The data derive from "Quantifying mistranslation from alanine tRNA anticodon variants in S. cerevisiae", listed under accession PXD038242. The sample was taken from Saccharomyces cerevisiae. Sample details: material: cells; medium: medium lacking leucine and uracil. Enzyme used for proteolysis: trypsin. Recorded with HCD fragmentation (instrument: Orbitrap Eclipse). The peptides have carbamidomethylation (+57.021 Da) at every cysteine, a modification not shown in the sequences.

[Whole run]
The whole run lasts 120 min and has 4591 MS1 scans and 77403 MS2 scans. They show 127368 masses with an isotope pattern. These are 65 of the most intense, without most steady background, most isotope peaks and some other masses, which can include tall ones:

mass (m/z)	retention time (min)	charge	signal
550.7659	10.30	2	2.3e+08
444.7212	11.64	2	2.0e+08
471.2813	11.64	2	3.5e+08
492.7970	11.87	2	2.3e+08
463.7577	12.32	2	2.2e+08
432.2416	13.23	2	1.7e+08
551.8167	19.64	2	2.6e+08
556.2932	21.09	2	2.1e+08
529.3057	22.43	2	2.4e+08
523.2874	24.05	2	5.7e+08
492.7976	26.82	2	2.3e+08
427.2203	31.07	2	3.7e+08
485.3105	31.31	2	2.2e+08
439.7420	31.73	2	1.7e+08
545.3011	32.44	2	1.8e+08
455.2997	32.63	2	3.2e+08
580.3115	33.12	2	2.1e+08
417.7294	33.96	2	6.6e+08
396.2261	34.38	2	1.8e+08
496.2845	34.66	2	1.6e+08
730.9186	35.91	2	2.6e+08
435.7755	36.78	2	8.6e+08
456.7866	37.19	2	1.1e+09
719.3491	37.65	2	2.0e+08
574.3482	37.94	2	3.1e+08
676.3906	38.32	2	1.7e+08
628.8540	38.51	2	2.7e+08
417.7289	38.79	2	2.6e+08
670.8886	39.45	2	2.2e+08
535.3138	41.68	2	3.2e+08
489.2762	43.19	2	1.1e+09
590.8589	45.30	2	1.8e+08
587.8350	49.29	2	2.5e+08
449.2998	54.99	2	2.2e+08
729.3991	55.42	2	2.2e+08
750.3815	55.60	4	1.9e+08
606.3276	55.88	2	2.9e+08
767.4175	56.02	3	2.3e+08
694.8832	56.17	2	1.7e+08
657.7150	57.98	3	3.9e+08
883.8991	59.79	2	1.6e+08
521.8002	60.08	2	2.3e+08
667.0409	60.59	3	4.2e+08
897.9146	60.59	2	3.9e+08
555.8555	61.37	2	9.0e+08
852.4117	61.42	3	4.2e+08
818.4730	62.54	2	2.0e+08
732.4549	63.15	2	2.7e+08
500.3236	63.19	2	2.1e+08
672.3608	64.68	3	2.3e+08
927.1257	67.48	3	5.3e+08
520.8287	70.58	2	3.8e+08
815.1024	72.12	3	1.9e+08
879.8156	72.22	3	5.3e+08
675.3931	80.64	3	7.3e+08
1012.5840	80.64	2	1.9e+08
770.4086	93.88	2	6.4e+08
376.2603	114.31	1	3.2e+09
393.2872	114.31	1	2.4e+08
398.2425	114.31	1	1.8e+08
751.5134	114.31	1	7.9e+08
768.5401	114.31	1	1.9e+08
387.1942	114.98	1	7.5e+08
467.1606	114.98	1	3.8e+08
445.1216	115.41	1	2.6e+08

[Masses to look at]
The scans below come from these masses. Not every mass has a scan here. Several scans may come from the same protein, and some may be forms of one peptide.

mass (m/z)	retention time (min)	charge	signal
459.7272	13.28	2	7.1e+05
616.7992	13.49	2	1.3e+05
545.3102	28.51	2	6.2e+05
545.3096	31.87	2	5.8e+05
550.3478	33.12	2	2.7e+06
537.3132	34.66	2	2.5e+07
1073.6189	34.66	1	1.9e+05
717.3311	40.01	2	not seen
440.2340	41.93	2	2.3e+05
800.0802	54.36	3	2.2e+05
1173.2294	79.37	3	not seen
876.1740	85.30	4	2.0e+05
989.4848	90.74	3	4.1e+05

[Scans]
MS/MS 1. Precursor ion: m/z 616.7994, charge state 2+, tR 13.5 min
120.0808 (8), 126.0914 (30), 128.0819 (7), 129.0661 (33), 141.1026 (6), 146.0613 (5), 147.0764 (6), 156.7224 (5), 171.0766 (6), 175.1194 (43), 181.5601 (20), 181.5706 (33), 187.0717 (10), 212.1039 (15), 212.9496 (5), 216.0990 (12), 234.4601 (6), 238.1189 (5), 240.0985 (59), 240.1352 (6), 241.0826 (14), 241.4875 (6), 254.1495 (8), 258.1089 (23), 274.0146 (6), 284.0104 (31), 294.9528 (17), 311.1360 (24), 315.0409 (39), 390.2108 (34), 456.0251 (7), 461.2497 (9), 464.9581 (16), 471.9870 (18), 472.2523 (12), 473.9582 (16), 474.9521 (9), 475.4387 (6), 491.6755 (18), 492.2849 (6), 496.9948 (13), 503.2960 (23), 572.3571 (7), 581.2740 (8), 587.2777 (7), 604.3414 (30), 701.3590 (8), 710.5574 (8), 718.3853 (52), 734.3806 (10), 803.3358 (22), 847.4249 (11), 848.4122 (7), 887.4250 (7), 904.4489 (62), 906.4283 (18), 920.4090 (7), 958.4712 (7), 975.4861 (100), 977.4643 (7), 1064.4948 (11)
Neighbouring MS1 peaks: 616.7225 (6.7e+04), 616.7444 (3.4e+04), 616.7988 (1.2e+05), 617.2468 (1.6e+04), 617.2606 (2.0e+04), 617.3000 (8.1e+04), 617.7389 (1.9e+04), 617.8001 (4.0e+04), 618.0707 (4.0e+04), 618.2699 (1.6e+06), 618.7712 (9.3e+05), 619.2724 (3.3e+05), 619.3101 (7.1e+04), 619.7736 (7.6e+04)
Marked peaks:
- y1 +R, 175.1194
- y3 +SQ, 390.2108
- y4 +L, 503.2960
- y5 +T, 604.3414
- y6 +N, 718.3853
- y7 +E, 847.4249
- y8 +G, 904.4489
- y9 +A, 975.4861
- b2 +EQ, 258.1089
- y6-NH3, 701.3590
- y8-NH3, 887.4250
- b2-H2O, 240.0985
- b2-NH3, 241.0826
- b3-H2O, 311.1360
- int(AG), 129.0661
- int(GE), 187.0717
- int(NT), 216.0990
Best match: EQAGENTLSQR (prob. 99%)

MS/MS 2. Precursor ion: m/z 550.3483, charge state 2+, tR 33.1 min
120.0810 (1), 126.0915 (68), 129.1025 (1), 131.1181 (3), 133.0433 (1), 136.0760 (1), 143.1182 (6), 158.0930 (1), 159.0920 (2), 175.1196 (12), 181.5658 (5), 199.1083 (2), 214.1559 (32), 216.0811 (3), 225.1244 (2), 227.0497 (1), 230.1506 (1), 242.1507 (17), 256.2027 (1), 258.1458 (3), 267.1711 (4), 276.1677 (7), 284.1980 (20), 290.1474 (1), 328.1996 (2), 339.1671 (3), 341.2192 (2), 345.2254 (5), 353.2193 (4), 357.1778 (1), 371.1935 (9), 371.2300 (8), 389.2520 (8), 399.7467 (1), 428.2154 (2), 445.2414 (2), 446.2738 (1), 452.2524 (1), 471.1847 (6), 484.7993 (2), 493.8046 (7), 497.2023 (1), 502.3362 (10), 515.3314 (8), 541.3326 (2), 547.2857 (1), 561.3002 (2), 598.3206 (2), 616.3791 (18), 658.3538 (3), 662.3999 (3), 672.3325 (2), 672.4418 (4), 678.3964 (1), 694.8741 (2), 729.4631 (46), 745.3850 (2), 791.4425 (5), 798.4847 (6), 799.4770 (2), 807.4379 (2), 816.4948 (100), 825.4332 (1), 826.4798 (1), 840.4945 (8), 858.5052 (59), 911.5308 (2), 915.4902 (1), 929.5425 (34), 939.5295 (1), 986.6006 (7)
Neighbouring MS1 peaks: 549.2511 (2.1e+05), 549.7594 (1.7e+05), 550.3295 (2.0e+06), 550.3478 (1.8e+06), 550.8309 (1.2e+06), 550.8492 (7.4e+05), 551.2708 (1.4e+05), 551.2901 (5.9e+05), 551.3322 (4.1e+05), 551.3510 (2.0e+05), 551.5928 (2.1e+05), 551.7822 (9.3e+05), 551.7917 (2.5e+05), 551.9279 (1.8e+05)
Marked peaks:
- y1 +R, 175.1196
- y2 +T, 276.1677
- y3 +L, 389.2520
- y4 +I, 502.3362
- y7 +ADK, 816.4948
- y9 +GI, 986.6006
- y9 2+, 493.8046
- b3 +IGI, 284.1980
- y1-NH3, 158.0930
- y7-H2O, 798.4847
- y7-NH3, 799.4770
- y7-H2O 2+, 399.7467
- y9-H2O 2+, 484.7993
- b5-H2O, 452.2524
- a2, 143.1182
- a3, 256.2027
- int(GIA), 242.1507
- int(GIAD), 357.1778
Best match: IGIADKILTR (prob. 90%)

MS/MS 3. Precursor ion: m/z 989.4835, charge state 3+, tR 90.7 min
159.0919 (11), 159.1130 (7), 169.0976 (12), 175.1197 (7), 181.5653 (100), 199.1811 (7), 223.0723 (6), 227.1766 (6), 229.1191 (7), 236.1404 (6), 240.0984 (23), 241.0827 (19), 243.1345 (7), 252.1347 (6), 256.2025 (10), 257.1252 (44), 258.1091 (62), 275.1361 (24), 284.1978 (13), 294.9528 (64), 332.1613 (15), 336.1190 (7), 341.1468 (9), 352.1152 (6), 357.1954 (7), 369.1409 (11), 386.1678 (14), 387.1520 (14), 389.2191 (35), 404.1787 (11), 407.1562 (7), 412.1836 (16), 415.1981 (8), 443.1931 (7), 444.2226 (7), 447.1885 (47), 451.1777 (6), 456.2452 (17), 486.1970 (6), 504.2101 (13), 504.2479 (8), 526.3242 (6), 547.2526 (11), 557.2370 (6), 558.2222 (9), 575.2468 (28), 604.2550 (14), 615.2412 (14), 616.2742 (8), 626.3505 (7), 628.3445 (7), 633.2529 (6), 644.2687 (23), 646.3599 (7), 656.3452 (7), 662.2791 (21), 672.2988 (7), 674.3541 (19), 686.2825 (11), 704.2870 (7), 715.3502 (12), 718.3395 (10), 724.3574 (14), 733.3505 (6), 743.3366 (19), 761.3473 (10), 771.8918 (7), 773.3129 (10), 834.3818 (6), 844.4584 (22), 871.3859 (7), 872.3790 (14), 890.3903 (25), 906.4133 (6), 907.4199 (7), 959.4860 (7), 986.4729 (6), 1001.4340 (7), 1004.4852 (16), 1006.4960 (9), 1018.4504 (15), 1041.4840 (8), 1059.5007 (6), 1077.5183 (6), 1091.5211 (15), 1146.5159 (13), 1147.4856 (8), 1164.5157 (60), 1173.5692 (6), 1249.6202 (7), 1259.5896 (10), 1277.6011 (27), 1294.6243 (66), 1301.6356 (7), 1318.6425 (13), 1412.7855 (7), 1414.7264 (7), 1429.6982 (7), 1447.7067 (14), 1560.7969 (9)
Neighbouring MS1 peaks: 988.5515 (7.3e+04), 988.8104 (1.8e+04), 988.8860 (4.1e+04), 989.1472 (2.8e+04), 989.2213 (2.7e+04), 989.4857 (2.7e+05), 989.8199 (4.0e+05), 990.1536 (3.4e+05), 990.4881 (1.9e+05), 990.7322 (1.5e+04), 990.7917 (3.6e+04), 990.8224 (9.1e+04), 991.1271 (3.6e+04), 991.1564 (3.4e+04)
Marked peaks: none made
Best match: no confident match

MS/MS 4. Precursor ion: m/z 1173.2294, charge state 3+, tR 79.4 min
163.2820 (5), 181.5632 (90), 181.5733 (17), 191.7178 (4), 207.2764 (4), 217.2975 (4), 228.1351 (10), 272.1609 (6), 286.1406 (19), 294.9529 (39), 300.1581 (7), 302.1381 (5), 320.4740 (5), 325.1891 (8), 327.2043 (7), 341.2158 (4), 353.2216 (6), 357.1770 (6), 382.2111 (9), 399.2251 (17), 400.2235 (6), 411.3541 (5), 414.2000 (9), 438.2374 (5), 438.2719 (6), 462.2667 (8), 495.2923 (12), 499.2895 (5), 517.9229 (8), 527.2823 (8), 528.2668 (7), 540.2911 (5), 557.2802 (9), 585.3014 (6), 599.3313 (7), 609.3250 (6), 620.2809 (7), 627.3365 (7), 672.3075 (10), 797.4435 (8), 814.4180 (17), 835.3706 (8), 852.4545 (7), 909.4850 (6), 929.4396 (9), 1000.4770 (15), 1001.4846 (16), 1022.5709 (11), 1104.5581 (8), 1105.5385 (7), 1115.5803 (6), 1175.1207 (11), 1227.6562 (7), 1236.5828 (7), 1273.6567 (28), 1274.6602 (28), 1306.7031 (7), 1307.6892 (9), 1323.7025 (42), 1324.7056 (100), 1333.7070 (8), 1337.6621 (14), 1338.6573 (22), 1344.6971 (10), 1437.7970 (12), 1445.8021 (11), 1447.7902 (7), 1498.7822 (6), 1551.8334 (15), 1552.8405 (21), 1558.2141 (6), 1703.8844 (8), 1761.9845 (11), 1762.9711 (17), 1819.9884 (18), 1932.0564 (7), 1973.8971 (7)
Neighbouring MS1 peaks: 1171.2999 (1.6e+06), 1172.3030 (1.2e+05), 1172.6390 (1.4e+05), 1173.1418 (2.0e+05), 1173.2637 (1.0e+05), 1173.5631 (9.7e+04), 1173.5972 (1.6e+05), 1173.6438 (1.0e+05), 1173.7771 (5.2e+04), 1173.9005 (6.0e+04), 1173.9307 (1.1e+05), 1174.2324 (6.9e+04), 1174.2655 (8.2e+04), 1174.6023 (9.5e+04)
Marked peaks:
- y5, 557.2802
- y6 +D, 672.3075
- y7 +Y, 835.3706
- b2 +K[Acetyl]D, 286.1406
- b3 +I, 399.2251
- b4 +E, 528.2668
- b5 +V, 627.3365
- b7 +VA, 797.4435
- b5-H2O, 609.3250
Best match: K[Acetyl]DIEVVAVNDPFISNDYAAYM[Oxidation]VK[Acetyl]YDSTHGR (prob. 40%)

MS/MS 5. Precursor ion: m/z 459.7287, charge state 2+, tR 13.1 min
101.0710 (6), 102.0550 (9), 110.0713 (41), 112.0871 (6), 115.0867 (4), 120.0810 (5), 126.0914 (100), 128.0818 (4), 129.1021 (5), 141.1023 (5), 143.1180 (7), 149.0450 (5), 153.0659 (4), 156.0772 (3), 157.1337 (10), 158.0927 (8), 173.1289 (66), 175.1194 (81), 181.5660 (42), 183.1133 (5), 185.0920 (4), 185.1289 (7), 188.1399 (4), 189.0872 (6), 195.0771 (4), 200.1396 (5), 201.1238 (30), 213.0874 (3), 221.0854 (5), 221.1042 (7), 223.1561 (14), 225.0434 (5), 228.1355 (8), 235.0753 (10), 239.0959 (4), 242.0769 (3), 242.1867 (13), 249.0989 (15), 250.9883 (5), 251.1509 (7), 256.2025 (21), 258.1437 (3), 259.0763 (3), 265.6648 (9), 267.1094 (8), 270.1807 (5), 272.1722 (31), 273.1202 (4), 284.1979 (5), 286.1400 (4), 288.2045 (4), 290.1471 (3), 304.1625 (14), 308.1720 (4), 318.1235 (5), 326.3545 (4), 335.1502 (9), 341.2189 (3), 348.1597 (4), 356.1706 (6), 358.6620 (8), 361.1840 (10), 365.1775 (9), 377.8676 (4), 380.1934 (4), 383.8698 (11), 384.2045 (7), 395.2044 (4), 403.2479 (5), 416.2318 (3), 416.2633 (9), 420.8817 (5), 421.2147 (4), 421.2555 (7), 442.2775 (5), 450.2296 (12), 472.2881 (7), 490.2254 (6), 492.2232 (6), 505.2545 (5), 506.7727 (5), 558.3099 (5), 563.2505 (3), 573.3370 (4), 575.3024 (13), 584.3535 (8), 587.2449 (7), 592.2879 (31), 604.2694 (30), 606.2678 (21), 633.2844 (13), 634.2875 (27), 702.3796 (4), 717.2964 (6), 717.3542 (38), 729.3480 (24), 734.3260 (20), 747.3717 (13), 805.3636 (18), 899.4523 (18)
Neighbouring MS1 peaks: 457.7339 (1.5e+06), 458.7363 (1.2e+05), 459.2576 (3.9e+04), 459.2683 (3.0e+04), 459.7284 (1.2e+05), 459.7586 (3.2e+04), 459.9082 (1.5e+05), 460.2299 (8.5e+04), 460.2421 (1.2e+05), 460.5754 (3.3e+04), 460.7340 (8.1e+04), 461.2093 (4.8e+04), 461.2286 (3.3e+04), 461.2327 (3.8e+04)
Marked peaks:
- y1 +R, 175.1194
- y2 +D, 290.1471
- y3 +A, 361.1840
- y4 +M, 492.2232
- y5 +N, 606.2678
- y6 +Q, 734.3260
- y7 +A, 805.3636
- b2 +LA, 185.1289
- y1-NH3, 158.0927
- y2-NH3, 273.1202
- y6-NH3, 717.2964
- y6-H2O 2+, 358.6620
- a2, 157.1337
- imm Q, 101.0710
- imm R-NH3, 112.0871
Best match: LAQNMADR (prob. 99%)

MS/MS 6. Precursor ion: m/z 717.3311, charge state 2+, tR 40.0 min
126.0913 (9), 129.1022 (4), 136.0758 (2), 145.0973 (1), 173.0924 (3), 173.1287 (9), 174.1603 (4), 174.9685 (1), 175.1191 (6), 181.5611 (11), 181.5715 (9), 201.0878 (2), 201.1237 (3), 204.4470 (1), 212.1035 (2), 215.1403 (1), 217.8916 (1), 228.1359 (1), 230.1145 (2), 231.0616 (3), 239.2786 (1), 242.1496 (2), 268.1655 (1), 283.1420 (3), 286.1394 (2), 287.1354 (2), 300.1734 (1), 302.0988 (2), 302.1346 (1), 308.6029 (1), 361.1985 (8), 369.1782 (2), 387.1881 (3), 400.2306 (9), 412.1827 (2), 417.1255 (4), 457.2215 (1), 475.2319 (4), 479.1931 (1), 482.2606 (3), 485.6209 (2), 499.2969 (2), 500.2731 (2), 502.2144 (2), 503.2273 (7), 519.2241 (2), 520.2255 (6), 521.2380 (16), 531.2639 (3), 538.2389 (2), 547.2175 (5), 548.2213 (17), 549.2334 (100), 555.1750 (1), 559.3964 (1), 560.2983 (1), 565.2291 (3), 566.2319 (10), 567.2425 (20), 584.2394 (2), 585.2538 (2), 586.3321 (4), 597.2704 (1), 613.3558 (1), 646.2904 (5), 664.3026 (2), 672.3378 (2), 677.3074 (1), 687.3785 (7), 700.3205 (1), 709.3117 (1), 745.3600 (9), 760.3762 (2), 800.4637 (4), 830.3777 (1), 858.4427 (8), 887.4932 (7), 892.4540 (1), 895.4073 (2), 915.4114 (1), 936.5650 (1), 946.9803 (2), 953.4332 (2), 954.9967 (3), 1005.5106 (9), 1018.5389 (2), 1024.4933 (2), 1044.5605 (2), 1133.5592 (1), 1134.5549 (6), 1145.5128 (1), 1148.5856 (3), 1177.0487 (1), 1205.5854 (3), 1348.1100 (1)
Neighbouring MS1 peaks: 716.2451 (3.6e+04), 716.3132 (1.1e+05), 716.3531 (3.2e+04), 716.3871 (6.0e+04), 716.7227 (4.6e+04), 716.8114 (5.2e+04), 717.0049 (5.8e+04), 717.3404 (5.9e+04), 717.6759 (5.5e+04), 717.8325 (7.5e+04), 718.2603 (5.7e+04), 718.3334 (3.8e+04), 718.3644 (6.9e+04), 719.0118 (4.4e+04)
Marked peaks: none made
Best match: no peptide assigned

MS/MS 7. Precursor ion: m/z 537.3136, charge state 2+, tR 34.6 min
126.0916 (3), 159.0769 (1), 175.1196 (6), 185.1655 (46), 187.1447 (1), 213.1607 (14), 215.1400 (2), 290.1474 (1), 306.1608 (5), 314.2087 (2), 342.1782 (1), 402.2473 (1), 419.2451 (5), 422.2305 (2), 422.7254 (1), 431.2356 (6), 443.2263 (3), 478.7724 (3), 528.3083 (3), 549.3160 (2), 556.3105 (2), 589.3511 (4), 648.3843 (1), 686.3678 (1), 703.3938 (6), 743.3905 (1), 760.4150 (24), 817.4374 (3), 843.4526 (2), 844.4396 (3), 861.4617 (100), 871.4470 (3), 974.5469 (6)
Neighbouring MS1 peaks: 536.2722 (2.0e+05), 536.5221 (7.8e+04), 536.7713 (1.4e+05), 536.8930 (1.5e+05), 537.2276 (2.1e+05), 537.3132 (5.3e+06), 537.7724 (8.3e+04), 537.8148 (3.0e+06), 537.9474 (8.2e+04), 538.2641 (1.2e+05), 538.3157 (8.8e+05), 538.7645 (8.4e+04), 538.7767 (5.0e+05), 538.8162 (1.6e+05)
Marked peaks:
- y1 +R, 175.1196
- y2 +M, 306.1608
- y3 +I, 419.2451
- y4 +K[Acetyl], 589.3511
- y5 +N, 703.3938
- y6 +G, 760.4150
- y7 +T, 861.4617
- y7 2+, 431.2356
- y8 +I, 974.5469
- b2 +VI, 213.1607
- b3 +T, 314.2087
- y5-NH3, 686.3678
- y6-NH3, 743.3905
- y7-H2O, 843.4526
- y7-NH3, 844.4396
- y7-H2O 2+, 422.2305
- y7-NH3 2+, 422.7254
- y8-H2O 2+, 478.7724
- a2, 185.1655
- precursor-H2O 2+, 528.3083
- int(TG), 159.0769
- int(IT-CO), 187.1447
- int(IT), 215.1400
- int(GNK[Acetyl]), 342.1782
- int(TGNK[Acetyl]), 443.2263
- imm K(ac)-NH3, 126.0916
Best match: VITGNK[Acetyl]IMR (prob. 99%)

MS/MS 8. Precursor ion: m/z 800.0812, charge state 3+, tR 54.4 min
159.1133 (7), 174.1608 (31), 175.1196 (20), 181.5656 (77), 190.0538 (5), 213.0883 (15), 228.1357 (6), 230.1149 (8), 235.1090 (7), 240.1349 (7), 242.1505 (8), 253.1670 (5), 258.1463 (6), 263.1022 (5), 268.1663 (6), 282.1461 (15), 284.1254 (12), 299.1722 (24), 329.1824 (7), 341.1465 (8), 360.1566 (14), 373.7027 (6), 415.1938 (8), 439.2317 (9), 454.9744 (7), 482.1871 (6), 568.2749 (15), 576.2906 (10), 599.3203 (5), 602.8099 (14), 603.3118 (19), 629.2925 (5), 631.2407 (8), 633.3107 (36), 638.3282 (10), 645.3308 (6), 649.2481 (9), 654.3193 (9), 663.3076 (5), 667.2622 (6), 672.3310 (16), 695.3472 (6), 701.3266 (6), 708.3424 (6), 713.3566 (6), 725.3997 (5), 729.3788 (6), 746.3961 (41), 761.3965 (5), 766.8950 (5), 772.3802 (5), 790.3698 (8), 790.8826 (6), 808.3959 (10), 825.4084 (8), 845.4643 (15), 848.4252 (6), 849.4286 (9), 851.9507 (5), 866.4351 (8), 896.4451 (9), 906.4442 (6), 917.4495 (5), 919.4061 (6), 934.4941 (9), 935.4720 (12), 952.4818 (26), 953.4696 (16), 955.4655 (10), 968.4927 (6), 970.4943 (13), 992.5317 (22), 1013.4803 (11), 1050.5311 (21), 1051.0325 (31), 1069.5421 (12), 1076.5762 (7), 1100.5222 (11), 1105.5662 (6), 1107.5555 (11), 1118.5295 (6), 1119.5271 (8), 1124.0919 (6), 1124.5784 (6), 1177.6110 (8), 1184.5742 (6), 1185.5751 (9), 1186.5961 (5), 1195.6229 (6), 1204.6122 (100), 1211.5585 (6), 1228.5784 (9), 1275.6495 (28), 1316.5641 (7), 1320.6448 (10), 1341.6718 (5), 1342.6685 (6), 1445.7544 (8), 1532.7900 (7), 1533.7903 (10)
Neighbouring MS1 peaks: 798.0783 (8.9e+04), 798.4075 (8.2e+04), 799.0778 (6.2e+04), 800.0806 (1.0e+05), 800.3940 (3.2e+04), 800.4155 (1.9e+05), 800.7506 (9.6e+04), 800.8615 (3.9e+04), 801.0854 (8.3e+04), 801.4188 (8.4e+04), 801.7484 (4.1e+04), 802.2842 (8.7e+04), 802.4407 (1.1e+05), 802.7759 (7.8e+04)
Marked peaks:
- y1 +R, 175.1196
- y3 +YT, 439.2317
- y4 +H, 576.2906
- y5 +G, 633.3107
- y6 +I, 746.3961
- y6 2+, 373.7027
- y7 +V, 845.4643
- y8 +F, 992.5317
- y9 +D, 1107.5555
- y10 +P, 1204.6122
- y10 2+, 602.8099
- y11 +A, 1275.6495
- y11 2+, 638.3282
- y12 +K[Acetyl], 1445.7544
- y13 +S, 1532.7900
- y13 2+, 766.8950
- y14 2+ +K[Acetyl], 851.9507
- y18 2+, 1050.5311
- b2 +QK[Acetyl], 299.1722
- b7, 866.4351
- b8 +S, 953.4696
- y10-H2O, 1186.5961
- b2-NH3, 282.1461
- b7-H2O, 848.4252
- b9-H2O, 1105.5662
- int(PD), 213.0883
- int(GK[Acetyl]), 228.1357
- int(DF-CO), 235.1090
- int(K[Acetyl]S-H2O), 240.1349
- int(K[Acetyl]A), 242.1505
- int(K[Acetyl]S), 258.1463
- int(DF), 263.1022
- int(K[Acetyl]P), 268.1663
- int(APD), 284.1254
- int(SK[Acetyl]A), 329.1824
- int(PDQ), 341.1465
- int(PDF), 360.1566
- int(PDQGK[Acetyl]), 568.2749
- y10 2+ 13C, 603.3118
- y18 2+ 13C, 1051.0325
- y13 13C, 1533.7903
Best match: QK[Acetyl]PDQGK[Acetyl]SK[Acetyl]APDFVIGHYTR (prob. 75%); alternatively [Acetyl]-QKPDQGK[Acetyl]SK[Acetyl]APDFVIGHYTR (prob. 10%)
Positional isomers that this scan does not fully resolve.

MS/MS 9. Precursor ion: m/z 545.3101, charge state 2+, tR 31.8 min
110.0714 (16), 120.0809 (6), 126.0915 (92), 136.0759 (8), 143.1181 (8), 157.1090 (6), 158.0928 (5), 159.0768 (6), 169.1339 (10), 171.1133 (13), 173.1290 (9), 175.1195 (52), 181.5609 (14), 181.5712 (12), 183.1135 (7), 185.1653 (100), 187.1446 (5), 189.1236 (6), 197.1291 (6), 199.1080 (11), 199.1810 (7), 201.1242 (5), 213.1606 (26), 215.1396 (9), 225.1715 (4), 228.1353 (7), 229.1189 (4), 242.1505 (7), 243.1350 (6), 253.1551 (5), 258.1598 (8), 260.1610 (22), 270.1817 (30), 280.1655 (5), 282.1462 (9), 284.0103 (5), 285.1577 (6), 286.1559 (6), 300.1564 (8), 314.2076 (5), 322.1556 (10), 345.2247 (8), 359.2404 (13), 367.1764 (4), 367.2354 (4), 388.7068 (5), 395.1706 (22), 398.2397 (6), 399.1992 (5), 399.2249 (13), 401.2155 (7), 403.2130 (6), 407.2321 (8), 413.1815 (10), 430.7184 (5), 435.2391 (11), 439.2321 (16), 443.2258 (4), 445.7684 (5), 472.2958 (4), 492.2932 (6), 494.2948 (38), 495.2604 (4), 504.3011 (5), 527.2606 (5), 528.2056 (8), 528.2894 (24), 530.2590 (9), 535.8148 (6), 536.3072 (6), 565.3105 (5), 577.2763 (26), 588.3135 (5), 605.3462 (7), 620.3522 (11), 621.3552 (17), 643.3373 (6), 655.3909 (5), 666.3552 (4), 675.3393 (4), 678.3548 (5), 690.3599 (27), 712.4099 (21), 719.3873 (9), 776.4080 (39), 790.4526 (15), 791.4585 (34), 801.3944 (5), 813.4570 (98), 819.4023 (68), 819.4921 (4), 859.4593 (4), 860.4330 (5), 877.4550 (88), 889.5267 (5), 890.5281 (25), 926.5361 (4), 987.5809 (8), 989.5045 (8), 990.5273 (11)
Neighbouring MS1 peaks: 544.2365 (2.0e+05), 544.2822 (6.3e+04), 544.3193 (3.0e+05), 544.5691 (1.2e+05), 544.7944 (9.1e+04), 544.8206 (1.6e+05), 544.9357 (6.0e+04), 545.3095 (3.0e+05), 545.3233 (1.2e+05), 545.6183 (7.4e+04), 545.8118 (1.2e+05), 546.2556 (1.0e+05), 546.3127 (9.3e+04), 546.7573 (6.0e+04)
Against scan 7, the neutral mass is about 15.99 Da heavier. Recurring here: scan 7's b2, b3 and y1. Shifted by that mass: that scan's y2 to 322.1556, y3 to 435.2391, y4 to 605.3462, y5 to 719.3873, y6 to 776.4080.
Marked peaks:
- y1 +R, 175.1195
- y2 +M[Oxidation], 322.1556
- y3 +I, 435.2391
- y4 +K[Acetyl], 605.3462
- y5 +N, 719.3873
- y6 +G, 776.4080
- y6 2+, 388.7068
- y7 +T, 877.4550
- y7 2+, 439.2321
- y8 +I, 990.5273
- b2 +VI, 213.1606
- b3 +T, 314.2076
- y1-H2O, 157.1090
- y1-NH3, 158.0928
- y4-NH3, 588.3135
- y5-CH4SO, 655.3909
- y6-CH4SO, 712.4099
- y7-CH4SO, 813.4570
- y7-NH3, 860.4330
- y7-CH4SO 2+, 407.2321
- y7-NH3 2+, 430.7184
- y8-CH4SO, 926.5361
- a2, 185.1653
- precursor-H2O 2+, 536.3072
- int(NK[Acetyl]I), 398.2397
- int(TGNK[Acetyl]), 443.2258
- imm K(ac)-NH3, 126.0915
- imm K(ac), 143.1181
Best match: VITGNK[Acetyl]IM[Oxidation]R (prob. 99%)

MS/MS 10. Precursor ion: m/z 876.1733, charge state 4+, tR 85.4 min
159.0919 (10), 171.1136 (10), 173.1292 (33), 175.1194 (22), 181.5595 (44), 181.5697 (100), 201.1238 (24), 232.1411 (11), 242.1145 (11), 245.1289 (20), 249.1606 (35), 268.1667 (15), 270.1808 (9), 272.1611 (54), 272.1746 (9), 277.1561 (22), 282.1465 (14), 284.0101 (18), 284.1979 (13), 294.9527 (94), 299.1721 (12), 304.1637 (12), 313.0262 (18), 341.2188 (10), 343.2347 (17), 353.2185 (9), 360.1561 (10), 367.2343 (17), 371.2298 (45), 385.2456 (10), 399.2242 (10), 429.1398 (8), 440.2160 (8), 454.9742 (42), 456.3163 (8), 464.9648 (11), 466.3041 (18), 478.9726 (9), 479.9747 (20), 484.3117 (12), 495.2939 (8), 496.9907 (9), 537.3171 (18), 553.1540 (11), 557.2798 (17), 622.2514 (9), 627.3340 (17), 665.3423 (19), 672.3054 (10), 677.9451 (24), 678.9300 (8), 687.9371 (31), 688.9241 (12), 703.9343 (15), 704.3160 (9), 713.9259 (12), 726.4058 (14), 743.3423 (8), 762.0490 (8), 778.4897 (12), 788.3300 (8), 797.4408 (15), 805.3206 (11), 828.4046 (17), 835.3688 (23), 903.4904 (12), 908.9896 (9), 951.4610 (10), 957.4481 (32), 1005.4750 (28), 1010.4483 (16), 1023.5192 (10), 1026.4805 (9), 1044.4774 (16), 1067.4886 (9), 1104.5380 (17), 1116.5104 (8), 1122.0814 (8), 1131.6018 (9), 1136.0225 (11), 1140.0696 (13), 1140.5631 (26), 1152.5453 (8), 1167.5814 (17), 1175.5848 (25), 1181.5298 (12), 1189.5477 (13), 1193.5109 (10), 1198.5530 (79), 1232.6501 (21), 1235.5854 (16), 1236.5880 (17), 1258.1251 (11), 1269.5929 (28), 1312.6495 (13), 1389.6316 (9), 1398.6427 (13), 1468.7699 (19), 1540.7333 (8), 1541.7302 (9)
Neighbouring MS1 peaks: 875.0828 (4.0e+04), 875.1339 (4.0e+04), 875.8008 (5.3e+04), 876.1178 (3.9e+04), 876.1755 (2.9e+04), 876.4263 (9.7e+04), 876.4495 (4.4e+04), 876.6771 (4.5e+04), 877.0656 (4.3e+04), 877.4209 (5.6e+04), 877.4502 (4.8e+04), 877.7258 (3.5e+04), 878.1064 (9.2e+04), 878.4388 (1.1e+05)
Marked peaks:
- y1 +R, 175.1194
- y2 +G, 232.1411
- y5 +STH, 557.2798
- y6 +D, 672.3054
- y7 +Y, 835.3688
- y8 +K[Acetyl], 1005.4750
- y9 +V, 1104.5380
- y10 +M, 1235.5854
- y11 +Y, 1398.6427
- y13 +AA, 1540.7333
- y17 2+, 1010.4483
- b3 +K[Acetyl]DI, 399.2242
- b5 +EV, 627.3340
- b6 +V, 726.4058
- b7 +A, 797.4408
- a3, 371.2298
- y10 13C, 1236.5880
- y13 13C, 1541.7302
Best match: K[Acetyl]DIEVVAVNDPFISNDYAAYMVK[Acetyl]YDSTHGR (prob. 90%)

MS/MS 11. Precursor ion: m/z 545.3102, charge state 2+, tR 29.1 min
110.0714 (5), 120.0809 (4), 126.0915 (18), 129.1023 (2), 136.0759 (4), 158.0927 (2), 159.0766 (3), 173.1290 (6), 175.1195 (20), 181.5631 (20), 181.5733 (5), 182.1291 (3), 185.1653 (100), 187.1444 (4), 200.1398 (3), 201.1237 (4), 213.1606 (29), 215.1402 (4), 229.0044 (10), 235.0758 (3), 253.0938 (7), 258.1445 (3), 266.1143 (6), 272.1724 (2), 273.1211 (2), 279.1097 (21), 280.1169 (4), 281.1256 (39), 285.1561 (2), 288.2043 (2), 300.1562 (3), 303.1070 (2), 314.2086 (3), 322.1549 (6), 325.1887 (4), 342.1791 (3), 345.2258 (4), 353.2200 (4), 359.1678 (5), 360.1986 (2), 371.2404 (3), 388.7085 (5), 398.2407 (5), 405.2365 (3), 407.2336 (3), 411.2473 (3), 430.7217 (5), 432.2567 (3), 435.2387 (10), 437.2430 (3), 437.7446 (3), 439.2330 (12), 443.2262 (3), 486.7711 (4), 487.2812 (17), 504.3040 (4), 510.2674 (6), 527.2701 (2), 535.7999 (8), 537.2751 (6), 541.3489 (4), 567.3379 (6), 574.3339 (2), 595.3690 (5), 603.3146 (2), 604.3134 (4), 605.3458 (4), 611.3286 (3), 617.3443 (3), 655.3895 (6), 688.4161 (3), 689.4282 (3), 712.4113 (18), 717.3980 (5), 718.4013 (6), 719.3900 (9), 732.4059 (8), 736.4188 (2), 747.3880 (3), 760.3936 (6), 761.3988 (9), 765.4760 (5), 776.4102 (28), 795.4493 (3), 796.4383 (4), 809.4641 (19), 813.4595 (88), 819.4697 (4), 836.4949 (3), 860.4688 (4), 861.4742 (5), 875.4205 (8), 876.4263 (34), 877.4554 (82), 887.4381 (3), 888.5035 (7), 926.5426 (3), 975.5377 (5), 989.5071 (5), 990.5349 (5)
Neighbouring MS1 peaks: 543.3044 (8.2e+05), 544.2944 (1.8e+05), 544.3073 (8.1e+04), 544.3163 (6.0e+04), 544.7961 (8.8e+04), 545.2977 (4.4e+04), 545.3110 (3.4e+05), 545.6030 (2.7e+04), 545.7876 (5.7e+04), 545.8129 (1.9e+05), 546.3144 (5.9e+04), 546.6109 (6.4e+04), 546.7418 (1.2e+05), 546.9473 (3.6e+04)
Same precursor as scan 9, but 3 min earlier. Shared peaks include scan 9's y3, y4, y5, y6, y6 2+, y7, y7 2+ and y8.
Marked peaks:
- y1 +R, 175.1195
- y2 +M[Oxidation], 322.1549
- y3 +I, 435.2387
- y4 +K[Acetyl], 605.3458
- y5 +N, 719.3900
- y5 2+, 360.1986
- y6 +G, 776.4102
- y6 2+, 388.7085
- y7 +T, 877.4554
- y7 2+, 439.2330
- y8 +I, 990.5349
- b2 +VI, 213.1606
- b3 +T, 314.2086
- y1-NH3, 158.0927
- y3-CH4SO, 371.2404
- y4-CH4SO, 541.3489
- y5-CH4SO, 655.3895
- y6-CH4SO, 712.4113
- y7-CH4SO, 813.4595
- y7-CH4SO 2+, 407.2336
- y7-NH3 2+, 430.7217
- y8-CH4SO, 926.5426
- y8-H2O 2+, 486.7711
- b4-H2O, 353.2200
- a2, 185.1653
- int(TGN), 273.1211
- int(GNK[Acetyl]), 342.1791
- int(NK[Acetyl]I), 398.2407
- int(TGNK[Acetyl]), 443.2262
- imm K(ac)-NH3, 126.0915
Best match: VITGNK[Acetyl]IM[Oxidation]R (prob. 99%)

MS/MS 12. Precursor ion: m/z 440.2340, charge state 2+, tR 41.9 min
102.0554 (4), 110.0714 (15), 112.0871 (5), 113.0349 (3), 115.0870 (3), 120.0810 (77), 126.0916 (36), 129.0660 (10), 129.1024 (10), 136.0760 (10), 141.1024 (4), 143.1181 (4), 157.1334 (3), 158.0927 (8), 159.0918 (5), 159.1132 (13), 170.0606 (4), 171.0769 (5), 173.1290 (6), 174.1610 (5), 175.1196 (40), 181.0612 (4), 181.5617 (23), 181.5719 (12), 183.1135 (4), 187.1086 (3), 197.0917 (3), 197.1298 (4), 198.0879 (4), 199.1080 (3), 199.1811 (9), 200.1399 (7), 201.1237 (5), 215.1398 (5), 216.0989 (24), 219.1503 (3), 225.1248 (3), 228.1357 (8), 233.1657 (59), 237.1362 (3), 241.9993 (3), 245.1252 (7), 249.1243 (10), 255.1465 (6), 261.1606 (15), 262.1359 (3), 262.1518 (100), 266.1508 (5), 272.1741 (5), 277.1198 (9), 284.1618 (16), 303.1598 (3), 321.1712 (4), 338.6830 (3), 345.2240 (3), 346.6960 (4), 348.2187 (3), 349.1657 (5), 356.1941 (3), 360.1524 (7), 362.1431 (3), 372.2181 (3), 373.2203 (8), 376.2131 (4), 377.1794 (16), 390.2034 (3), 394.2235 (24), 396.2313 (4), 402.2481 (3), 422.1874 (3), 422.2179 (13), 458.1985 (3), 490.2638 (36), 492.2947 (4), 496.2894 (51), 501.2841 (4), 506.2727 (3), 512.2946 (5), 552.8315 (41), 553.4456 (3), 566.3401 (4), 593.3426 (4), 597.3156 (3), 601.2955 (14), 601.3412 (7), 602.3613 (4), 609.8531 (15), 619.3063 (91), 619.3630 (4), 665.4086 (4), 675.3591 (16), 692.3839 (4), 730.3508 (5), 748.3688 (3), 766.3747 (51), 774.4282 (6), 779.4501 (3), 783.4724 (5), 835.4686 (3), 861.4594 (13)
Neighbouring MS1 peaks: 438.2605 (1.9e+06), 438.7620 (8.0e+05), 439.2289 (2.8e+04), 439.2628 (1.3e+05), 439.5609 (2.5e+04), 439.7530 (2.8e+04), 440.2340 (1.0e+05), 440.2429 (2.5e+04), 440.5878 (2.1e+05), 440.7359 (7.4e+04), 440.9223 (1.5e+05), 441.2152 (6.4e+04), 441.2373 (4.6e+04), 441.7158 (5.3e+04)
Marked peaks:
- y1 +R, 175.1196
- y2 +S, 262.1518
- y3 +D, 377.1794
- y4 +I, 490.2638
- y5 +E, 619.3063
- y6 +F, 766.3747
- b2 +LF, 261.1606
- b3 +E, 390.2034
- y1-NH3, 158.0927
- y2-NH3, 245.1252
- y3-NH3, 360.1524
- y5-H2O, 601.2955
- y6-H2O, 748.3688
- a2, 233.1657
- int(FE-CO), 249.1243
- int(FE), 277.1198
- imm E, 102.0554
- imm R-NH3, 112.0871
- imm F, 120.0810
Best match: LFEIDSR (prob. 95%)

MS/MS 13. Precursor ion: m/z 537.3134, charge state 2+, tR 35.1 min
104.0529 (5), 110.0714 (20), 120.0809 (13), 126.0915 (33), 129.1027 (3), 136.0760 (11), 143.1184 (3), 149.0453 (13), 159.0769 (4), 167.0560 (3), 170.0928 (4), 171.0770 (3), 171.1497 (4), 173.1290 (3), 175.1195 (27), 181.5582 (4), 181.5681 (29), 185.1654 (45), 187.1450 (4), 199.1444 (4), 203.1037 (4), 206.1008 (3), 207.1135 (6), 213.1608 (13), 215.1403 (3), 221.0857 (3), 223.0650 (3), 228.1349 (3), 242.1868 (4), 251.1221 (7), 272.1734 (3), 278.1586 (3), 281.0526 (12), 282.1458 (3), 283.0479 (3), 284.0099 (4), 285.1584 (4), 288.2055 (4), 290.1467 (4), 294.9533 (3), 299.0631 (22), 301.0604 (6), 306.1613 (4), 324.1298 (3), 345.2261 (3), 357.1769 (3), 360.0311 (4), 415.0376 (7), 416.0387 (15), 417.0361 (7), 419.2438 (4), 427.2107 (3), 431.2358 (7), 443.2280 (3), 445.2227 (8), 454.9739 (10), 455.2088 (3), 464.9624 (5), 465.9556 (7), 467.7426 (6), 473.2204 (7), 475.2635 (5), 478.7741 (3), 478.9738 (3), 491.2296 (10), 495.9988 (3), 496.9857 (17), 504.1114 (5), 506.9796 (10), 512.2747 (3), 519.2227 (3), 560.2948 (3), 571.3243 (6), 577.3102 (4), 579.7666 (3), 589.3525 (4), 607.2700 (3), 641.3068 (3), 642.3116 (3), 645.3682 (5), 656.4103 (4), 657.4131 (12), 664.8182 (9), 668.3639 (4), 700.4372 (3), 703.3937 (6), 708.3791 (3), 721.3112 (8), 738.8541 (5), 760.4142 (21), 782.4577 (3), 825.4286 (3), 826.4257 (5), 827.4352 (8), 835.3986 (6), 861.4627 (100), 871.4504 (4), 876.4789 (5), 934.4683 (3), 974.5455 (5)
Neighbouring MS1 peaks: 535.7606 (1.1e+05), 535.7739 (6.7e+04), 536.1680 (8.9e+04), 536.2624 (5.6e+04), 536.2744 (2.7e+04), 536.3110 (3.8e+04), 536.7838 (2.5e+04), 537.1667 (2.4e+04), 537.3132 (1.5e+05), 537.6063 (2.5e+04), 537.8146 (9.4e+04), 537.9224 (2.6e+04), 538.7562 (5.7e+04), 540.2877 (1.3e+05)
Same precursor as scan 7. Recurring here: scan 7's y2, y3, y4, y5, y6, y7, y7 2+ and y8.
Marked peaks:
- y1 +R, 175.1195
- y2 +M, 306.1613
- y3 +I, 419.2438
- y4 +K[Acetyl], 589.3525
- y5 +N, 703.3937
- y6 +G, 760.4142
- y7 +T, 861.4627
- y7 2+, 431.2358
- y8 +I, 974.5455
- b2 +VI, 213.1608
- y8-H2O 2+, 478.7741
- a2, 185.1654
- int(TGNK[Acetyl]), 443.2280
- imm M, 104.0529
- imm K(ac)-NH3, 126.0915
- imm K(ac), 143.1184
Best match: VITGNK[Acetyl]IMR (prob. 99%)

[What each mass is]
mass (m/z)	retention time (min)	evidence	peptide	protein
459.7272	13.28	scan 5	LAQNMADR	MNL1
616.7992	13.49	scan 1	EQAGENTLSQR	MNL1
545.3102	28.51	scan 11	VITGNK[Acetyl]IM[Oxidation]R	RPS13
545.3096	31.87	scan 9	VITGNK[Acetyl]IM[Oxidation]R	RPS13
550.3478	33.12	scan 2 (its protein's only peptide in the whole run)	IGIADKILTR	MSH5 (rests on one peptide)
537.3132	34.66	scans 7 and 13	VITGNK[Acetyl]IMR	RPS13
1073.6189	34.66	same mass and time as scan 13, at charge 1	VITGNK[Acetyl]IMR	RPS13
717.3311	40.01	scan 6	unlabelled	-
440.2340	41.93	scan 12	LFEIDSR	MNL1
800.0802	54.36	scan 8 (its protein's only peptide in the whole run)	QK[Acetyl]PDQGK[Acetyl]SK[Acetyl]APDFVIGHYTR (site uncertain)	YOR385W (rests on one peptide)
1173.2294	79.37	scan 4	K[Acetyl]DIEVVAVNDPFISNDYAAYM[Oxidation]VK[Acetyl]YDSTHGR (only a guess)	TDH1, if the peptide is right
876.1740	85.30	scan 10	K[Acetyl]DIEVVAVNDPFISNDYAAYMVK[Acetyl]YDSTHGR	TDH1
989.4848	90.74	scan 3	unlabelled	-

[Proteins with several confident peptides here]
- Scans 1, 5 and 12: 3 peptides of ER degradation-enhancing alpha-mannosidase-like protein 1 (MNL1, P38888). These scans cover residues 169-176, 534-544 and 603-609 of its 796 residues.